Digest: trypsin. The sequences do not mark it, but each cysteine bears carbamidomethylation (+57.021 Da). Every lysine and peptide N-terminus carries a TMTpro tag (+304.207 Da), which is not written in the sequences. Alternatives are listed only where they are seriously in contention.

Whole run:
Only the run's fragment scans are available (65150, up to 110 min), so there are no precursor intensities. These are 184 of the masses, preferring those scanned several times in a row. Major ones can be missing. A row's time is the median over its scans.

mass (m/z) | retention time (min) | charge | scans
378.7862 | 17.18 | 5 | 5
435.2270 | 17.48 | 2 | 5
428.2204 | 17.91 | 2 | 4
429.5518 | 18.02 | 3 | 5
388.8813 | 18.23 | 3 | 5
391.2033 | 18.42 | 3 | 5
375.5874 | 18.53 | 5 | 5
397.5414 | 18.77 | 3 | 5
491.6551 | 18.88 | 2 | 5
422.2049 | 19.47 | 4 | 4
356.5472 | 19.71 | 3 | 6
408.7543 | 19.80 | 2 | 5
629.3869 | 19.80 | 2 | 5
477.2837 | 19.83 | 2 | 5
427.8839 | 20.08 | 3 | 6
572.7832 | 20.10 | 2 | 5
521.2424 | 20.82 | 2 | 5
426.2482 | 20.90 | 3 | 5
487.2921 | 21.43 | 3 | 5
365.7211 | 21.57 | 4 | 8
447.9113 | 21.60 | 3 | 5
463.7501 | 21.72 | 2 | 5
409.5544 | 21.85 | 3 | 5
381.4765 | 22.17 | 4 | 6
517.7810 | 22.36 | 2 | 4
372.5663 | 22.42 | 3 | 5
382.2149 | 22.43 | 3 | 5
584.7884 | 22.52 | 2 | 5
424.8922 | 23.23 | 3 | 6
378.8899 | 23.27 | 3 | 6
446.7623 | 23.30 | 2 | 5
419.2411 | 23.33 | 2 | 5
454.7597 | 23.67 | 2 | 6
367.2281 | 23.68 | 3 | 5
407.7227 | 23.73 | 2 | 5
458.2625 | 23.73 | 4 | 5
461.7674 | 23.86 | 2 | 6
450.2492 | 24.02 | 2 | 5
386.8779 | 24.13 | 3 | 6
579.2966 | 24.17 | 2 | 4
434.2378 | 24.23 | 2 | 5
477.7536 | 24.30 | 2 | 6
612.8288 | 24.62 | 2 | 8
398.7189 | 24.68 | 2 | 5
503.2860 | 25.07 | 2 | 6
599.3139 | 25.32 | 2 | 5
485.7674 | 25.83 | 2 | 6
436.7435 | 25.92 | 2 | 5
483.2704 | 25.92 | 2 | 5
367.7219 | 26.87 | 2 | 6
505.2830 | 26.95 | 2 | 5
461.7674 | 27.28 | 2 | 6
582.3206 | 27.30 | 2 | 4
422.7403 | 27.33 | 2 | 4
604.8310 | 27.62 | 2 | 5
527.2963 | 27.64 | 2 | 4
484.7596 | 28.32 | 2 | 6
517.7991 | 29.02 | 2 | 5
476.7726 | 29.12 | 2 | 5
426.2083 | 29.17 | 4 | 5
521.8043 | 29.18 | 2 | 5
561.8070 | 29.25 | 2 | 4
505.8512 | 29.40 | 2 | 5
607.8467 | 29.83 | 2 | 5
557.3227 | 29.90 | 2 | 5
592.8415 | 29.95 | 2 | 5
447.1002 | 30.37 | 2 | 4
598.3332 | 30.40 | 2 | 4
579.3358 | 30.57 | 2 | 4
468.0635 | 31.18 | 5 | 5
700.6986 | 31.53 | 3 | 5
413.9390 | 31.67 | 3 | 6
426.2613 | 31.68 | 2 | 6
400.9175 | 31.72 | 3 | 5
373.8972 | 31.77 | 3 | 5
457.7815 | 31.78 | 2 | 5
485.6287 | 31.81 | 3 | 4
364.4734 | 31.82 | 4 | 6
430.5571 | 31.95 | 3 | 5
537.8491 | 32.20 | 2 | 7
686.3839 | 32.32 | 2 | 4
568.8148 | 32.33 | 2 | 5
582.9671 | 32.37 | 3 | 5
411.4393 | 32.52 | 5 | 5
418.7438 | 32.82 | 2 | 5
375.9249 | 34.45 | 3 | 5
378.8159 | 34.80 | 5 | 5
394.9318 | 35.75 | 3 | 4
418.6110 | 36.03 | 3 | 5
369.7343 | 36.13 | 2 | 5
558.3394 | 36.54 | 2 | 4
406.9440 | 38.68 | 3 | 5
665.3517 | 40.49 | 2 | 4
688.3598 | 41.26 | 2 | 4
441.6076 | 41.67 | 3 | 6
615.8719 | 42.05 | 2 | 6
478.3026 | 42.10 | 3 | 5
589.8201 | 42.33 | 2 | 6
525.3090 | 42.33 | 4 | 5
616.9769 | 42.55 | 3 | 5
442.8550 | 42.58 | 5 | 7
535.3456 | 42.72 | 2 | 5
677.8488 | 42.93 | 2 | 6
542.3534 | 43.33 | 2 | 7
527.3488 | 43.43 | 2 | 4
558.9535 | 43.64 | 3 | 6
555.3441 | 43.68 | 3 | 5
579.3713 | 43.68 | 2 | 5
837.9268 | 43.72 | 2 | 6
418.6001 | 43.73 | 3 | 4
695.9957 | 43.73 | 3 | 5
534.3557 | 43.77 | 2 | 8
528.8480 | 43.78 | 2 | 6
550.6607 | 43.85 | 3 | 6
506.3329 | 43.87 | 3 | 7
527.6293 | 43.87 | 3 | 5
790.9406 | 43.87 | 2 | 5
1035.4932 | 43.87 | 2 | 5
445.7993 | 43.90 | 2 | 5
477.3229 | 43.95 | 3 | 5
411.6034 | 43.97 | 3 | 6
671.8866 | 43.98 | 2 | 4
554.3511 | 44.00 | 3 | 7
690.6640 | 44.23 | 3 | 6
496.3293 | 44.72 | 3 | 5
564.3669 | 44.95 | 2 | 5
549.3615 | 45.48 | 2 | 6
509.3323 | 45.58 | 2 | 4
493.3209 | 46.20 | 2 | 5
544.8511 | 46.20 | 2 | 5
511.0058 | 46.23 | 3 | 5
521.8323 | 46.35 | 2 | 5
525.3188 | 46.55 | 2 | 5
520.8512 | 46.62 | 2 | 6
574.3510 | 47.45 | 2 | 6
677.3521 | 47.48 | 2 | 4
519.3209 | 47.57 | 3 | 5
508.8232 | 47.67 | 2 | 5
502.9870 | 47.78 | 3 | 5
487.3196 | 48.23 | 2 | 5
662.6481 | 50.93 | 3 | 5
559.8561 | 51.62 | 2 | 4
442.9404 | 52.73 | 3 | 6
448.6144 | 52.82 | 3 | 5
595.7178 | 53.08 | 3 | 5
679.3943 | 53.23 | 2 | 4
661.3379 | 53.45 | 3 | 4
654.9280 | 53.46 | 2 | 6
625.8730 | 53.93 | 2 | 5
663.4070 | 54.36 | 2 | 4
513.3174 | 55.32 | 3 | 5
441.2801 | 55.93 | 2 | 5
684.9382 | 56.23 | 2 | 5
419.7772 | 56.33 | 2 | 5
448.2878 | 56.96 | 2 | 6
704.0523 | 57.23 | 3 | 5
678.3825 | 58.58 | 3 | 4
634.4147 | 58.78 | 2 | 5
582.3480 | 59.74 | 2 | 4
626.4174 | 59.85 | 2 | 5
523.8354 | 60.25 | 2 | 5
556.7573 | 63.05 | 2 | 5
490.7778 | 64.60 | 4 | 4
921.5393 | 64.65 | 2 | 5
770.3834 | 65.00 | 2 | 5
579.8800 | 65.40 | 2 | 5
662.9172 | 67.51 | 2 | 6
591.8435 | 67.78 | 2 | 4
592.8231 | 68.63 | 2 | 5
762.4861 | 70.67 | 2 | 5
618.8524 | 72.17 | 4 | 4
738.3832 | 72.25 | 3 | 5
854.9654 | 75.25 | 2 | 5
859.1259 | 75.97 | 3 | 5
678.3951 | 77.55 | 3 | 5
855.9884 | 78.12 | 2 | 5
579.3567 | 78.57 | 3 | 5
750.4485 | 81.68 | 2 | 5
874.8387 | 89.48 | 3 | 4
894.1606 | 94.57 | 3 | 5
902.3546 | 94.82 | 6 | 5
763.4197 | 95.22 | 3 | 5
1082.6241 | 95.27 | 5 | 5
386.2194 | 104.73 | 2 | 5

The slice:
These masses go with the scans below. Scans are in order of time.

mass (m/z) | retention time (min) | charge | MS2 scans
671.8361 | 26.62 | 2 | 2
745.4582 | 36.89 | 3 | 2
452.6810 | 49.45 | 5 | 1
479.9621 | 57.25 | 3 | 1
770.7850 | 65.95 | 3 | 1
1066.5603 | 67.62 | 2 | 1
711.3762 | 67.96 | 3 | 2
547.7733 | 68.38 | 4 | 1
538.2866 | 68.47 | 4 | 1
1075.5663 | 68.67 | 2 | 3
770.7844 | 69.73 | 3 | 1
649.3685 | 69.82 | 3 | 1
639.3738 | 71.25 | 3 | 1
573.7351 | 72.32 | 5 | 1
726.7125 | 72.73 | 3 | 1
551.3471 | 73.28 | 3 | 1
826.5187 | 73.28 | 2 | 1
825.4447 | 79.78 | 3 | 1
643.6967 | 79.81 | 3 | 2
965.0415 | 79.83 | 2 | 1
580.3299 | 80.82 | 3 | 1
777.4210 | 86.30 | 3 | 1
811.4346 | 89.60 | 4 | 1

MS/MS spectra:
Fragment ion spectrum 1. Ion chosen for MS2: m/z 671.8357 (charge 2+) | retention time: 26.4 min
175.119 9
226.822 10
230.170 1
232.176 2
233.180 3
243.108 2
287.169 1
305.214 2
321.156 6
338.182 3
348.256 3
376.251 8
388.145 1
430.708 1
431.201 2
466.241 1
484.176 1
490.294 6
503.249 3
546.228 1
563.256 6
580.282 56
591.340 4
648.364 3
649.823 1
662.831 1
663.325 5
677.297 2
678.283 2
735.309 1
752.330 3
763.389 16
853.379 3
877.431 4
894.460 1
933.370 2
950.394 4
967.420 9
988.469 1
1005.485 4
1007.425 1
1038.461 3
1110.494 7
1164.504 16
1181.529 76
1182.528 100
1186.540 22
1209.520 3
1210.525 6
Peak labels: 175.119 = y1, 338.182 = y2, 466.241 = y3, 580.282 = y4, 752.330 = y6, 853.379 = y7, 967.420 = y8, 376.251 = b1, 490.294 = b2, 591.340 = b3, 648.364 = b4, 763.389 = b5, 877.431 = b6, 1005.485 = b7, 321.156 = y2-NH3, 563.256 = y4-NH3, 677.297 = y5-H2O, 678.283 = y5-NH3, 735.309 = y6-NH3, 950.394 = y8-NH3, 988.469 = b7-NH3, 348.256 = a1, 662.831 = prec-H2O 2+, 663.325 = prec-NH3 2+, 388.145 = internal NTGD, 305.214 = intact tag
Match: ANTGDNQYR
Certainty: 99%

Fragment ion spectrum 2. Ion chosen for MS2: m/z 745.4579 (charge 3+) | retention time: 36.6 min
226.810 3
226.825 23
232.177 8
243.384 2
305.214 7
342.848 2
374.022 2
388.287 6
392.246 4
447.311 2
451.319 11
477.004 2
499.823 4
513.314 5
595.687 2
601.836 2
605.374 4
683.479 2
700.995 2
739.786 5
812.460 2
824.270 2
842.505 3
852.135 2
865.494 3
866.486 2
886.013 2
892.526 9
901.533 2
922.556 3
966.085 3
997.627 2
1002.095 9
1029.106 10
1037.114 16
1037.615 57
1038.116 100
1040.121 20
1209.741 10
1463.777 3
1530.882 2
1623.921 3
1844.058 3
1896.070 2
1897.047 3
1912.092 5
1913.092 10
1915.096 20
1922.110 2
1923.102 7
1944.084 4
Peak labels: 451.319 = y1, 499.823 = y3 2+, 1209.741 = y5, 605.374 = y5 2+, 392.246 = b1, 513.314 = b5 2+, 892.526 = b9 2+, 739.786 = prec-NH3 3+, 305.214 = intact tag
Match: SGSGKPNKDK
Certainty: 90%

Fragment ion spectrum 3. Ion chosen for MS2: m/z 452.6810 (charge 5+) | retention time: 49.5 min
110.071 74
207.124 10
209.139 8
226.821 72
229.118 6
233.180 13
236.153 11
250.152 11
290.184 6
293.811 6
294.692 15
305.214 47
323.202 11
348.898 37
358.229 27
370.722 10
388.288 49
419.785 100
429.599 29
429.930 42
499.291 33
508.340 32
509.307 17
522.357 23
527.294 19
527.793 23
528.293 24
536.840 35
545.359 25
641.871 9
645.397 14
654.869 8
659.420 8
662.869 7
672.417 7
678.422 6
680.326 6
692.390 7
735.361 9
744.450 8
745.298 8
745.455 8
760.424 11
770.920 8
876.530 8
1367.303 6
Peak labels: 522.357 = y2, 659.420 = y3, 499.291 = b2, 250.152 = b2 2+, 370.722 = b4 2+, 528.293 = b7 2+, 744.450 = b8 2+, 110.071 = imm H, 305.214 = intact tag
Match: GHIQSLDKLHAK
Certainty: 70%

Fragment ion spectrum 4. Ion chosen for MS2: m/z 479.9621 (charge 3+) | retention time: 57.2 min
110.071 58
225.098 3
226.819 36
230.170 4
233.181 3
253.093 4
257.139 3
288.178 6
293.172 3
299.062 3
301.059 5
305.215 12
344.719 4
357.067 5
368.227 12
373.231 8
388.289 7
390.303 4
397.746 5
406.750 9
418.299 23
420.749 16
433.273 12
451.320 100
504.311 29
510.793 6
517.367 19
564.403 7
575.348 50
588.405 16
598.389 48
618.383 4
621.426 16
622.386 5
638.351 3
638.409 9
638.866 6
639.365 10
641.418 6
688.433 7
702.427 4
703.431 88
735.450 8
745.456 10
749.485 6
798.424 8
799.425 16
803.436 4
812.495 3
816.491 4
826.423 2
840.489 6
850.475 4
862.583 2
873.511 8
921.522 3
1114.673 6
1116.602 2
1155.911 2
Peak labels: 451.320 = y1, 598.389 = y2, 735.450 = y3, 368.227 = y3 2+, 850.475 = y4, 510.793 = y6 2+, 418.299 = b1, 517.367 = b2, 588.405 = b3, 703.431 = b4, 840.489 = b5, 420.749 = b5 2+, 390.303 = a1, 812.495 = a5, 225.098 = internal DH-CO, 253.093 = internal DH, 110.071 = imm H, 305.215 = intact tag
Match: LVADHFK
Certainty: 99%
Probable second peptide in the scan: QAALGAGLK (3+, m/z 479.64): 504.311 = b2, 564.403 = y2, 575.348 = b3, 621.426 = y3, 688.433 = b4, 745.456 = b5, 749.485 = y5, 816.491 = b6, 873.511 = b7

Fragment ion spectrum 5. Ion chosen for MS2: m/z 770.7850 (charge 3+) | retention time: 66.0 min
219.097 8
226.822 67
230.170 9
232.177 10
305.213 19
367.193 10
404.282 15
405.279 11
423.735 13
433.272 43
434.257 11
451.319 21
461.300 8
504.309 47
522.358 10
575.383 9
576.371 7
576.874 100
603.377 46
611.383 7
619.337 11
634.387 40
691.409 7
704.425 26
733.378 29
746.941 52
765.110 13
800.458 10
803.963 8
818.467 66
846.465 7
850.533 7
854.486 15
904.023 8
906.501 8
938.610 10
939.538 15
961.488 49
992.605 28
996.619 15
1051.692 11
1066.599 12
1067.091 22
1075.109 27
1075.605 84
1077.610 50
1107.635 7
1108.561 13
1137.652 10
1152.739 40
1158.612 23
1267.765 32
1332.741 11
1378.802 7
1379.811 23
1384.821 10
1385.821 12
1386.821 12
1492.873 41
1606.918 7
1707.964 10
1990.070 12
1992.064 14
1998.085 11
Peak labels: 938.610 = y5, 1051.692 = y6, 1152.739 = y7, 576.874 = y7 2+, 1267.765 = y8, 634.387 = y8 2+, 1492.873 = y10, 746.941 = y10 2+, 1606.918 = y11, 803.963 = y11 2+, 1707.964 = y12, 854.486 = y12 2+, 904.023 = y13 2+, 939.538 = y14 2+, 433.272 = b1, 504.309 = b2, 603.377 = b3, 704.425 = b4, 818.467 = b5, 1158.612 = b8, 1378.802 = y9-NH3, 800.458 = b5-H2O, 405.279 = a1, 575.383 = a3, 765.110 = prec-NH3 3+, 305.213 = intact tag
Match: QAVTNPQN[+0.9840]TLFAIKR
Certainty: 99%

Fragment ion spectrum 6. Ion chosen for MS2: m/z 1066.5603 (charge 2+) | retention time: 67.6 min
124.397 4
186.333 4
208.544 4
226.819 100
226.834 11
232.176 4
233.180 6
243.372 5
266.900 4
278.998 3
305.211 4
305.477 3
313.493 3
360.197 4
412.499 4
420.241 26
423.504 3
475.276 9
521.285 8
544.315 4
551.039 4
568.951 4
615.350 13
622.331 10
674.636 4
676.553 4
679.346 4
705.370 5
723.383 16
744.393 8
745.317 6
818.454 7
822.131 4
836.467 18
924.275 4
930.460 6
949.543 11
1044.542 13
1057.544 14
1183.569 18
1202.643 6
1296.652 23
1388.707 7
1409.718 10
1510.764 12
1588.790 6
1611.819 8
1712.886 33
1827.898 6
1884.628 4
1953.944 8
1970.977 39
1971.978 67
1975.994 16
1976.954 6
Peak labels: 360.197 = y3, 544.315 = y5, 615.350 = y6, 744.393 = y7, 930.460 = y9, 1183.569 = y12, 1296.652 = y13, 1409.718 = y14, 705.370 = y14 2+, 1510.764 = y15, 1611.819 = y16, 1712.886 = y17, 420.241 = b1, 521.285 = b2, 622.331 = b3, 723.383 = b4, 836.467 = b5, 949.543 = b6, 1202.643 = b9, 1388.707 = b11, 1588.790 = b13, 818.454 = b5-H2O, 1057.544 = prec-H2O 2+, 305.211 = intact tag
Match: DTTTIID[-18.0106]GVGEEAAIQGR
Certainty: 85%

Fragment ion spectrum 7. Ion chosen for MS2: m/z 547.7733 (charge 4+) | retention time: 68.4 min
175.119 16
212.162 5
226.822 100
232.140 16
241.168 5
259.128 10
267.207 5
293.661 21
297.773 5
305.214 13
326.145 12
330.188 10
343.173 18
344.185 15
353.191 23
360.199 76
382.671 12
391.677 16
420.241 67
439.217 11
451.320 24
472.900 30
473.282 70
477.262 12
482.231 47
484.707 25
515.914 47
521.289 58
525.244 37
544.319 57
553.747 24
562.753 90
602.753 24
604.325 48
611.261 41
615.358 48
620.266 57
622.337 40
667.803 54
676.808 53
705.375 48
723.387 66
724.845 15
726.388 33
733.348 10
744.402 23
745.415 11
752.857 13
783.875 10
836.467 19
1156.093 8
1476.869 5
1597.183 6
Compared with scan 6, this peptide measures about 55.96 Da heavier. The peaks in common include that scan's b2, b3, b4, b5, y3, y5, y6 and y7. Shifted by that mass, divided by the ion's charge: scan 6's y14 2+ to 733.348.
Peak labels: 175.119 = y1, 232.140 = y2, 360.199 = y3, 473.282 = y4, 544.319 = y5, 615.358 = y6, 744.402 = y7, 484.707 = y9 2+, 562.753 = y11 2+, 620.266 = y12 2+, 676.808 = y13 2+, 733.348 = y14 2+, 783.875 = y15 2+, 420.241 = b1, 521.289 = b2, 622.337 = b3, 723.387 = b4, 836.467 = b5, 343.173 = y3-NH3, 726.388 = y7-H2O, 553.747 = y11-H2O 2+, 611.261 = y12-H2O 2+, 667.803 = y13-H2O 2+, 604.325 = b3-H2O, 705.375 = b4-H2O, 305.214 = intact tag
Match: DTTTIIDGVGEEAAIQGR and a calcium ion in place of two protons (+37.947 Da), position not fixed by the fragments
Certainty: 90%

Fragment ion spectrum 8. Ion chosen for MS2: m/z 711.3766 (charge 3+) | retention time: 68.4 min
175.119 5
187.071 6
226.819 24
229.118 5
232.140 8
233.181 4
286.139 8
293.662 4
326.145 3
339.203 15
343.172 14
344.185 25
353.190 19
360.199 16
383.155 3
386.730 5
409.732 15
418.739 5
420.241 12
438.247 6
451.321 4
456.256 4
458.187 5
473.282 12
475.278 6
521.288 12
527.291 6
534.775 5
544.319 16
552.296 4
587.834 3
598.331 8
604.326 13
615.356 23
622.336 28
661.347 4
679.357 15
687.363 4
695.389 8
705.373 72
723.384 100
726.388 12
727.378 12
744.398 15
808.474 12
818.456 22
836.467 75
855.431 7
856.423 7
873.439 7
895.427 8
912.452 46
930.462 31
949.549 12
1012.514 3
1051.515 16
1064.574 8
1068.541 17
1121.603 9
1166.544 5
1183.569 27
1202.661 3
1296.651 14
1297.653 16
Peak labels: none made
Match: no peptide assigned

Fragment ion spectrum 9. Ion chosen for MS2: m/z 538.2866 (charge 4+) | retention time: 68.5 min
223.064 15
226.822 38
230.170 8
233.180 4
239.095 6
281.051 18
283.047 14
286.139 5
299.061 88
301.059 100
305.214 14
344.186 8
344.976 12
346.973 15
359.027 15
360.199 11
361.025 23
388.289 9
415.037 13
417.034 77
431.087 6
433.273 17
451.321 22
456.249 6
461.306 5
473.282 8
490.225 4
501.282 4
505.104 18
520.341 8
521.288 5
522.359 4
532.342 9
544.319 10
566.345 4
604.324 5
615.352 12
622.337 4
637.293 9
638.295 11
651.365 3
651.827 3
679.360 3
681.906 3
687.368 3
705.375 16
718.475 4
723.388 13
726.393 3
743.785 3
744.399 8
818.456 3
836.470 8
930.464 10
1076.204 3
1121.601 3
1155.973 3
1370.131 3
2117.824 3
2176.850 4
Against scan 6, this peptide measures about 18.01 Da heavier. Recurring here: that scan's b3, b4, b5, y3, y5, y6, y7 and y9.
Peak labels: 360.199 = y3, 473.282 = y4, 544.319 = y5, 615.352 = y6, 744.399 = y7, 930.464 = y9, 521.288 = b2, 622.337 = b3, 723.388 = b4, 836.470 = b5, 1121.601 = b8, 726.393 = y7-H2O, 604.324 = b3-H2O, 705.375 = b4-H2O, 818.456 = b5-H2O, 305.214 = intact tag
Match: DTTTIIDGVGEEAAIQGR
Certainty: 99%

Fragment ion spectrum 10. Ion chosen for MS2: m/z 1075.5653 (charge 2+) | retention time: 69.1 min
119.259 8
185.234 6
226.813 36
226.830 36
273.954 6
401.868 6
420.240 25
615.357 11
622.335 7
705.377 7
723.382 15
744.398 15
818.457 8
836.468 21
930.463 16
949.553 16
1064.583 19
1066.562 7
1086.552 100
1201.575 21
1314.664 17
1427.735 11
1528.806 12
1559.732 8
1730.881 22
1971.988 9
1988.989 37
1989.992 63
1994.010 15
Same neutral mass as scan 9, at another charge. Shared peaks include scan 9's b3, b4, b5, y6, y7 and y9.
Peak labels: 615.357 = y6, 744.398 = y7, 930.463 = y9, 1086.552 = y11, 1201.575 = y12, 1314.664 = y13, 1427.735 = y14, 1528.806 = y15, 1730.881 = y17, 420.240 = b1, 622.335 = b3, 723.382 = b4, 836.468 = b5, 949.553 = b6, 1064.583 = b7, 705.377 = b4-H2O, 818.457 = b5-H2O, 1066.562 = prec-H2O 2+
Match: DTTTIIDGVGEEAAIQGR
Certainty: 99%

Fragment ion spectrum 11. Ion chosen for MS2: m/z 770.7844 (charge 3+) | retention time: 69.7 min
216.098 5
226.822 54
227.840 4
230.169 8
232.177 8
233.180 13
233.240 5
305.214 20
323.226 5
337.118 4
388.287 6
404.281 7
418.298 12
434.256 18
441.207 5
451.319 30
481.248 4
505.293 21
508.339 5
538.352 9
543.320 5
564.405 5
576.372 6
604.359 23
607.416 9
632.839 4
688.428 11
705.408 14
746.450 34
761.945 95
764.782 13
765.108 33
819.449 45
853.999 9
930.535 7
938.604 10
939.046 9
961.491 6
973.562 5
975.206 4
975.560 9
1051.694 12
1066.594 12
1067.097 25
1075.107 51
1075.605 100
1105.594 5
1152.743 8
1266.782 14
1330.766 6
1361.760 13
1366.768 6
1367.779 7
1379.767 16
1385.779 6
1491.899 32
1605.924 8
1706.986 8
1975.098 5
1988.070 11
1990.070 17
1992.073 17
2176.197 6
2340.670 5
Same precursor as scan 5, but 4 min later. A modification may sit on another residue here, which would move the fragments between the two sites. Recurring here: that scan's y5, y6 and y7.
Peak labels: 607.416 = y2, 938.604 = y5, 1051.694 = y6, 1152.743 = y7, 1266.782 = y8, 1491.899 = y10, 746.450 = y10 2+, 1605.924 = y11, 1706.986 = y12, 853.999 = y12 2+, 939.046 = y14 2+, 434.256 = b1, 505.293 = b2, 604.359 = b3, 705.408 = b4, 819.449 = b5, 930.535 = y14-NH3 2+, 576.372 = a3, 764.782 = prec-H2O 3+, 765.108 = prec-NH3 3+, 441.207 = internal TNPQ, 305.214 = intact tag
Match: Q[+0.9840]AVTNPQNTLFAIKR
Certainty: 99%

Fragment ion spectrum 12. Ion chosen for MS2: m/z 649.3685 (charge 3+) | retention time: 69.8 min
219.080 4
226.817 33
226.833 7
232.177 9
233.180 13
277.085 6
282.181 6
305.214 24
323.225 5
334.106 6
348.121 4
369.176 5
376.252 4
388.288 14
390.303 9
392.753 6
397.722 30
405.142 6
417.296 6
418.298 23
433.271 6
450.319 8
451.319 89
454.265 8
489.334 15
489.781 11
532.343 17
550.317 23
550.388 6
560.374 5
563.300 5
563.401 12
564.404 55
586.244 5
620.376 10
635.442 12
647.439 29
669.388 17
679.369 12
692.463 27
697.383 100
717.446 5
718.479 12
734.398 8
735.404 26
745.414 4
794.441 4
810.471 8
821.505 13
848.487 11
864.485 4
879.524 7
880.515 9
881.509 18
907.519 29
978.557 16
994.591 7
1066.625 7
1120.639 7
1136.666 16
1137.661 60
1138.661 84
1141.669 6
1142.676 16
Peak labels: 451.319 = y1, 564.404 = y2, 635.442 = y3, 692.463 = y4, 821.505 = y5, 550.317 = b3, 697.383 = b4, 794.441 = b5, 907.519 = b6, 978.557 = b7, 679.369 = b4-H2O, 669.388 = a4, 879.524 = a6, 282.181 = internal PIA, 334.106 = internal M[+15.9949]EG, 348.121 = internal AM[+15.9949]E, 405.142 = internal AM[+15.9949]EG, 305.214 = intact tag
Match: GTSFPIAM[+15.9949]EGALK
Certainty: 99%

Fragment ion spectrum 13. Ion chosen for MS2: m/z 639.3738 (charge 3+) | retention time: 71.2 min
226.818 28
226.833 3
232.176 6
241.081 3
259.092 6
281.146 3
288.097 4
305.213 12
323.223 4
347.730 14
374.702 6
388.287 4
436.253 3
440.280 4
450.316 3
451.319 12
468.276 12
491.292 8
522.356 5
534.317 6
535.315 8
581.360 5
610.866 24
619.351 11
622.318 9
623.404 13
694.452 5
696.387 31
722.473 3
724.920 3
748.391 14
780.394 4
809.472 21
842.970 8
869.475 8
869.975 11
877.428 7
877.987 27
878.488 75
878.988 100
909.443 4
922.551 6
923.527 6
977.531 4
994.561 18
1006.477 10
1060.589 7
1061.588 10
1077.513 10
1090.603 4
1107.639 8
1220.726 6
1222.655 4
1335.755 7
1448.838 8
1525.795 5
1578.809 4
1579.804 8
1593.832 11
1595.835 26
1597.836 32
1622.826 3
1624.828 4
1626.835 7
Peak labels: 694.452 = y3, 347.730 = y3 2+, 923.527 = y5, 994.561 = y6, 1220.726 = y8, 610.866 = y8 2+, 1335.755 = y9, 1448.838 = y10, 724.920 = y10 2+, 468.276 = b1, 581.360 = b2, 696.387 = b3, 809.472 = b4, 922.551 = b5, 1107.639 = b7, 1222.655 = b8, 977.531 = y6-NH3, 1090.603 = b7-NH3, 440.280 = a1, 305.213 = intact tag
Match: YLDLIANDKSR
Certainty: 99%

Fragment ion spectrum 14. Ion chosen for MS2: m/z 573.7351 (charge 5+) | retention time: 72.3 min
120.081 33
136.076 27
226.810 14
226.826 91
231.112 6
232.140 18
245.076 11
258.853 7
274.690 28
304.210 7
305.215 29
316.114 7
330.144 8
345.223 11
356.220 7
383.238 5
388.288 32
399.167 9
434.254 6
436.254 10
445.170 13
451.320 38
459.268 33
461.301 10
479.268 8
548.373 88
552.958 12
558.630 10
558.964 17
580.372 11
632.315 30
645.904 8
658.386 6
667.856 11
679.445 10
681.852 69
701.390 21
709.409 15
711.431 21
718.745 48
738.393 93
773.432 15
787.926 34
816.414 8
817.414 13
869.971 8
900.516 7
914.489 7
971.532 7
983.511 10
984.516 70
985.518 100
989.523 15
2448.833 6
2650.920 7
Peak labels: 451.320 = y1, 548.373 = y2, 274.690 = y2 2+, 711.431 = y3, 356.220 = y3 2+, 645.904 = y5 2+, 632.315 = b8 2+, 681.852 = b9 2+, 738.393 = b10 2+, 787.926 = b11 2+, 718.745 = b13 3+, 679.445 = internal VFK, 120.081 = imm F, 136.076 = imm Y, 305.215 = intact tag
Match: FNEPERGEVIVFKYPK
Certainty: 90%

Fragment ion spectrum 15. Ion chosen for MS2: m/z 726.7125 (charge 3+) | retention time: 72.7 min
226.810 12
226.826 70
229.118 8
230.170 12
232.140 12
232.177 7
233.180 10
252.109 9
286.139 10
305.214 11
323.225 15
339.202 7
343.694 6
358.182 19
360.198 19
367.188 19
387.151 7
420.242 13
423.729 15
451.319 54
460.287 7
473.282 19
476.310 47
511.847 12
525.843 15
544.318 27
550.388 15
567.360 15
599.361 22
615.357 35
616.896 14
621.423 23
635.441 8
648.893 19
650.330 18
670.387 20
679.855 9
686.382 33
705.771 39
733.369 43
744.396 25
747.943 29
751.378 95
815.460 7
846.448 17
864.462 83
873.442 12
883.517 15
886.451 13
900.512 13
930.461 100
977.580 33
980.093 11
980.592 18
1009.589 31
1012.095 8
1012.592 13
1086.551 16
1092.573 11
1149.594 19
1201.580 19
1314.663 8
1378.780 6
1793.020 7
Peak labels: 232.140 = y2, 360.198 = y3, 473.282 = y4, 544.318 = y5, 615.357 = y6, 744.396 = y7, 873.442 = y8, 930.461 = y9, 1086.551 = y11, 1201.580 = y12, 1314.663 = y13, 420.242 = b1, 650.330 = b3, 751.378 = b4, 864.462 = b5, 1092.573 = b7, 1149.594 = b8, 733.369 = b4-H2O, 846.448 = b5-H2O, 229.118 = internal ID, 286.139 = internal IDG, 387.151 = internal GEEA, 305.214 = intact tag
Match: DT[+27.9949]TTIIDGVGEEAAIQGR
Certainty: 45%
Alternative assignments: DTT[+27.9949]TIIDGVGEEAAIQGR 45%
The doubt is over which residue is modified.

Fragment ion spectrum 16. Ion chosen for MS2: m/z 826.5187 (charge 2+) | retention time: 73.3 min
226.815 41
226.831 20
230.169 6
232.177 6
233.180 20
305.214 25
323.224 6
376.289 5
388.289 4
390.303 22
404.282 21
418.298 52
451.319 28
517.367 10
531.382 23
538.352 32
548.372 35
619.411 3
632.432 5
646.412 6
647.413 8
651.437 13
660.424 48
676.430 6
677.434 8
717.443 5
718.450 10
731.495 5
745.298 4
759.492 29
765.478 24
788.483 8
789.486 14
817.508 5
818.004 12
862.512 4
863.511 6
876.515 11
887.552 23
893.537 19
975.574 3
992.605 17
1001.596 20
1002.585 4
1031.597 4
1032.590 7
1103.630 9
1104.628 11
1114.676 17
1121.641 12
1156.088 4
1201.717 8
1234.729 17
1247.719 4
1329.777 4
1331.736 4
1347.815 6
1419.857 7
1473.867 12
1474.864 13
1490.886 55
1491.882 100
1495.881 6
Peak labels: 451.319 = y1, 538.352 = y2, 651.437 = y3, 765.478 = y4, 893.537 = y5, 992.605 = y6, 1121.641 = y7, 1234.729 = y8, 418.298 = b1, 531.382 = b2, 660.424 = b3, 759.492 = b4, 887.552 = b5, 1001.596 = b6, 1114.676 = b7, 1201.717 = b8, 876.515 = y5-NH3, 975.574 = y6-NH3, 1103.630 = y7-H2O, 1104.628 = y7-NH3, 390.303 = a1, 632.432 = a3, 731.495 = a4, 817.508 = prec-H2O 2+, 818.004 = prec-NH3 2+, 305.214 = intact tag
Match: ILEVQNLSK
Certainty: 99%
Probable second peptide in the scan: VIEAAWGAPK (2+, m/z 825.50): 517.367 = b2, 548.372 = y2, 619.411 = y3, 646.412 = b3, 676.430 = y4, 717.443 = b4, 788.483 = b5, 862.512 = y5

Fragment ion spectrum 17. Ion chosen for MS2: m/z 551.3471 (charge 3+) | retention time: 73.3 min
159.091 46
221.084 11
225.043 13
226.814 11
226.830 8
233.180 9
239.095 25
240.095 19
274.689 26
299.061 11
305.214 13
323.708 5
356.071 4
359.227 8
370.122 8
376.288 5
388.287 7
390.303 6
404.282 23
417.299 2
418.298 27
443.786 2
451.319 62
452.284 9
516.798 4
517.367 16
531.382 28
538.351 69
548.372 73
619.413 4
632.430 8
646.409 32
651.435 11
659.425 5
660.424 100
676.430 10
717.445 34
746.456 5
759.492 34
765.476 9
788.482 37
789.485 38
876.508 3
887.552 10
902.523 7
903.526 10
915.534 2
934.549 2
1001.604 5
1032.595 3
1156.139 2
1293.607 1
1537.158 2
Same neutral mass as scan 16, in a different charge state and at about the same time. Recurring here: that scan's b2, b3, b4, b5, y1, y2, y3 and y4.
Peak labels: 451.319 = y1, 538.351 = y2, 651.435 = y3, 765.476 = y4, 418.298 = b1, 531.382 = b2, 660.424 = b3, 759.492 = b4, 887.552 = b5, 876.508 = y5-NH3, 390.303 = a1, 632.430 = a3, 305.214 = intact tag
Match: ILEVQNLSK
Certainty: 99%
Probable second peptide in the scan: VIEAAWGAPK (3+, m/z 550.67): 517.367 = b2, 548.372 = y2, 619.413 = y3, 646.409 = b3, 676.430 = y4, 717.445 = b4, 788.482 = b5

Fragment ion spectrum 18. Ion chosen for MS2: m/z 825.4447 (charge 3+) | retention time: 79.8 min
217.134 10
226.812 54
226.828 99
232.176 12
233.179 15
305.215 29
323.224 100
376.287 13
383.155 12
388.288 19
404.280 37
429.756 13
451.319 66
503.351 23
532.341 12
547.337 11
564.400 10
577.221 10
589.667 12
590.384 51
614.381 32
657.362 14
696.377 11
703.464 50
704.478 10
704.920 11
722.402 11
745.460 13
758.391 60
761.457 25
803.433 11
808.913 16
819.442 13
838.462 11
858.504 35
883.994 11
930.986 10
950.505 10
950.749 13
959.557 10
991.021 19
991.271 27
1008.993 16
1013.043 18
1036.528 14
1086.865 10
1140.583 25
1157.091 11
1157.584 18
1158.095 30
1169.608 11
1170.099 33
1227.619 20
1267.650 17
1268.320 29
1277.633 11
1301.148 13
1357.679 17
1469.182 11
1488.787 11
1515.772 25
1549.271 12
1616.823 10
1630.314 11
Peak labels: 451.319 = y1, 614.381 = y2, 761.457 = y3, 858.504 = y4, 429.756 = y4 2+, 959.557 = y5, 532.341 = b2, 657.362 = b8 2+, 1515.772 = b10, 758.391 = b10 2+, 1616.823 = b11, 808.913 = b11 2+, 1036.528 = b6-NH3, 819.442 = prec-H2O 3+, 305.215 = intact tag
Match: NIRDSYIFSDTPFYK
Certainty: 99%

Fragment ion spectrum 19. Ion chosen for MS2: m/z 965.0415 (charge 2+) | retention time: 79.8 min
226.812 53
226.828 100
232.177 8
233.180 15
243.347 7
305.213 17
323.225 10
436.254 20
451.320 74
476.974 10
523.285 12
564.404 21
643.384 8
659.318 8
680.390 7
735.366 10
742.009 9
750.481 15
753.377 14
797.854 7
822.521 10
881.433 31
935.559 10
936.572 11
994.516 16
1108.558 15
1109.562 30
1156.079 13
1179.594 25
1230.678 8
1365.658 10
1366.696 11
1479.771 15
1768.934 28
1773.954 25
Peak labels: 451.320 = y1, 564.404 = y2, 750.481 = y3, 935.559 = y5, 436.254 = b1, 523.285 = b2, 753.377 = b4, 881.433 = b5, 994.516 = b6, 1108.558 = b7, 1179.594 = b8, 735.366 = b4-H2O, 305.213 = intact tag
Match: MSTEQLNAWIK
Certainty: 99%

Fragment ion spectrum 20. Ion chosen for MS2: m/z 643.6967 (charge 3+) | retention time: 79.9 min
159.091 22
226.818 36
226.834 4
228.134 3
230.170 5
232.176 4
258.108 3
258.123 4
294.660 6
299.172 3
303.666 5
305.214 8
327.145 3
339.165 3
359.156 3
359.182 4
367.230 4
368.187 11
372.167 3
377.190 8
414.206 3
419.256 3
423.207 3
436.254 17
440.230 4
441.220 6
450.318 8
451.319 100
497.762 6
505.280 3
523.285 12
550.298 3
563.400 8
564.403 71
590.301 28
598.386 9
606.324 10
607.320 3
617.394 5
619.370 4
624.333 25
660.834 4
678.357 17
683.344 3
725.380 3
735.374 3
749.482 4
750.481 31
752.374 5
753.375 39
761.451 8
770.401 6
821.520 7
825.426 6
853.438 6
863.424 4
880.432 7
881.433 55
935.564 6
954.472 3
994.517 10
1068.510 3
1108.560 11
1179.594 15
Same neutral mass as scan 19, at another charge and at about the same time. Shared peaks include that scan's b5, b6, b7, b8, y1, y2, y3 and y5.
Peak labels: 451.319 = y1, 564.403 = y2, 750.481 = y3, 821.520 = y4, 935.564 = y5, 436.254 = b1, 523.285 = b2, 624.333 = b3, 753.375 = b4, 881.433 = b5, 994.517 = b6, 1108.560 = b7, 1179.594 = b8, 367.230 = y3-NH3 2+, 505.280 = b2-H2O, 606.324 = b3-H2O, 863.424 = b5-H2O, 725.380 = a4, 853.438 = a5, 228.134 = internal LN, 258.108 = internal EQ, 258.123 = internal AW, 299.172 = internal LNA, 359.156 = internal TEQ, 372.167 = internal NAW, 159.091 = imm W, 305.214 = intact tag
Match: MSTEQLNAWIK
Certainty: 99%

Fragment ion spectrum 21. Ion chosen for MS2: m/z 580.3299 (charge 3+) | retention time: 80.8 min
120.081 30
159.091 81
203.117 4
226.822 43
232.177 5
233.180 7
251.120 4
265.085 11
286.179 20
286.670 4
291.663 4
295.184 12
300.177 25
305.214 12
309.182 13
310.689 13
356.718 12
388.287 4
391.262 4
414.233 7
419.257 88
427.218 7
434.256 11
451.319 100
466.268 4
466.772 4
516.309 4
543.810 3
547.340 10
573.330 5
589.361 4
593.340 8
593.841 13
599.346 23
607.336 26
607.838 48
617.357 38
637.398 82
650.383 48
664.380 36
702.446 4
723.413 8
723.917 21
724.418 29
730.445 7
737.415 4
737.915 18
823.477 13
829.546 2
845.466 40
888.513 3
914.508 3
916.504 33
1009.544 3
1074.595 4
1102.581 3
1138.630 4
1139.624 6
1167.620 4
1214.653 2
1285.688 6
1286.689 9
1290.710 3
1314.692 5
Peak labels: 451.319 = y1, 637.398 = y2, 823.477 = y3, 1009.544 = y5, 419.257 = b1, 516.309 = b2, 617.357 = b3, 730.445 = b4, 845.466 = b5, 916.504 = b6, 1102.581 = b7, 310.689 = y2-NH3 2+, 599.346 = b3-H2O, 391.262 = a1, 589.361 = a3, 702.446 = a4, 888.513 = a6, 1074.595 = a7, 427.218 = internal PTID, 159.091 = imm W, 305.214 = intact tag
Match: NPTIDAWWK
Certainty: 99%

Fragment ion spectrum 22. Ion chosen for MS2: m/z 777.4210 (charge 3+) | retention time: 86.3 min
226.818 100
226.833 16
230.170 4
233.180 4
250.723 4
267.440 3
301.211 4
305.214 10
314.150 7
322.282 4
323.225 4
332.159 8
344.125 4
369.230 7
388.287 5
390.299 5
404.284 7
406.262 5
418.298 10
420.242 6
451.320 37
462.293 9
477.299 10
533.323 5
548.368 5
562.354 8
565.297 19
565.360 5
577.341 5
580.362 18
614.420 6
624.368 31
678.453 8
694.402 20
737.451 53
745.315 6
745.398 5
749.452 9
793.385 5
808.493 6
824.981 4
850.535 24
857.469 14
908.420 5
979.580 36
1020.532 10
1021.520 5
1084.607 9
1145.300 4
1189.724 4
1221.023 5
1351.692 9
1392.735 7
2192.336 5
Peak labels: 451.320 = y1, 580.362 = y2, 694.402 = y3, 857.469 = y4, 1020.532 = y5, 1351.692 = y8, 406.262 = b1, 477.299 = b2, 624.368 = b3, 737.451 = b4, 850.535 = b5, 979.580 = b6, 562.354 = y2-H2O, 314.150 = internal PSF-H2O, 332.159 = internal PSF, 305.214 = intact tag
Match: TAFLIEPSFYYNEK
Certainty: 99%

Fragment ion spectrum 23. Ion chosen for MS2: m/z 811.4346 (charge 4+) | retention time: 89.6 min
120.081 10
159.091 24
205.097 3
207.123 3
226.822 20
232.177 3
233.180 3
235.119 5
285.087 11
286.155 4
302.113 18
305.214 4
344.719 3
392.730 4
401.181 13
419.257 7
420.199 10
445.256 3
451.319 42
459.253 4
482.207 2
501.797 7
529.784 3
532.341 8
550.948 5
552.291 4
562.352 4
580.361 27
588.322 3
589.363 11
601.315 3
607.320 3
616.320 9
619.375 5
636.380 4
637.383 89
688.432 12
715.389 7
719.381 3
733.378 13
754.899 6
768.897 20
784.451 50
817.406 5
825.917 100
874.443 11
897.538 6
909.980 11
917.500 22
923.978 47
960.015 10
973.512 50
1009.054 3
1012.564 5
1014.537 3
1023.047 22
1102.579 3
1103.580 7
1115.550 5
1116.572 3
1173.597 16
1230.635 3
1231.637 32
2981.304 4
Peak labels: 451.319 = y1, 580.361 = y2, 637.383 = y3, 784.451 = y4, 392.730 = y4 2+, 897.538 = y5, 1012.564 = y6, 419.257 = b1, 532.341 = b2, 589.363 = b3, 688.432 = b4, 917.500 = b6, 1103.580 = b7, 1231.637 = b8, 733.378 = b10 2+, 768.897 = b11 2+, 825.917 = b12 2+, 874.443 = b13 2+, 923.978 = b14 2+, 973.512 = b15 2+, 1023.047 = b16 2+, 1173.597 = b18 2+, 562.352 = y2-H2O, 619.375 = y3-H2O, 817.406 = b12-NH3 2+, 1014.537 = b16-NH3 2+, 205.097 = internal FG, 207.123 = internal PH-CO, 235.119 = internal PH, 286.155 = internal VW, 302.113 = internal DW, 401.181 = internal VWD, 420.199 = internal PHAN, 616.320 = internal PHANPV, 120.081 = imm F, 159.091 = imm W, 305.214 = intact tag
Match: NIGVNDWQPHANPVVVWDIFGEK
Certainty: 99%

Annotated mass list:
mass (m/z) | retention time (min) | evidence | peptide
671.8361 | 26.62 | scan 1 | ANTGDNQYR
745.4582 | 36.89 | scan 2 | SGSGKPNKDK
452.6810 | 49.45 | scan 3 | GHIQSLDKLHAK (uncertain)
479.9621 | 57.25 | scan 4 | LVADHFK
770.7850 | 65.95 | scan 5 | QAVTNPQN[+0.9840]TLFAIKR
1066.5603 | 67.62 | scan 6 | DTTTIID[-18.0106]GVGEEAAIQGR
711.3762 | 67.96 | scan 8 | not assigned
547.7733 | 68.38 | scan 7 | DTTTIIDGVGEEAAIQGR and a calcium ion in place of two protons (+37.947 Da), position not fixed by the fragments
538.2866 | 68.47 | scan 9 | DTTTIIDGVGEEAAIQGR
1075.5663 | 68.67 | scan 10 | DTTTIIDGVGEEAAIQGR
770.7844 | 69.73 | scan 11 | Q[+0.9840]AVTNPQNTLFAIKR
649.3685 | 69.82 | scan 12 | GTSFPIAM[+15.9949]EGALK
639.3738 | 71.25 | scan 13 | YLDLIANDKSR
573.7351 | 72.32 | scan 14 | FNEPERGEVIVFKYPK
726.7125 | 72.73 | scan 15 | DT[+27.9949]TTIIDGVGEEAAIQGR (site uncertain)
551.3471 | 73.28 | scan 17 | ILEVQNLSK
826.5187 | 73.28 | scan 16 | ILEVQNLSK
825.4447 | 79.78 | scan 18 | NIRDSYIFSDTPFYK
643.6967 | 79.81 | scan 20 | MSTEQLNAWIK
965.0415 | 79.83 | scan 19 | MSTEQLNAWIK
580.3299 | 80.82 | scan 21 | NPTIDAWWK
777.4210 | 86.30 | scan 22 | TAFLIEPSFYYNEK
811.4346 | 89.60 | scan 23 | NIGVNDWQPHANPVVVWDIFGEK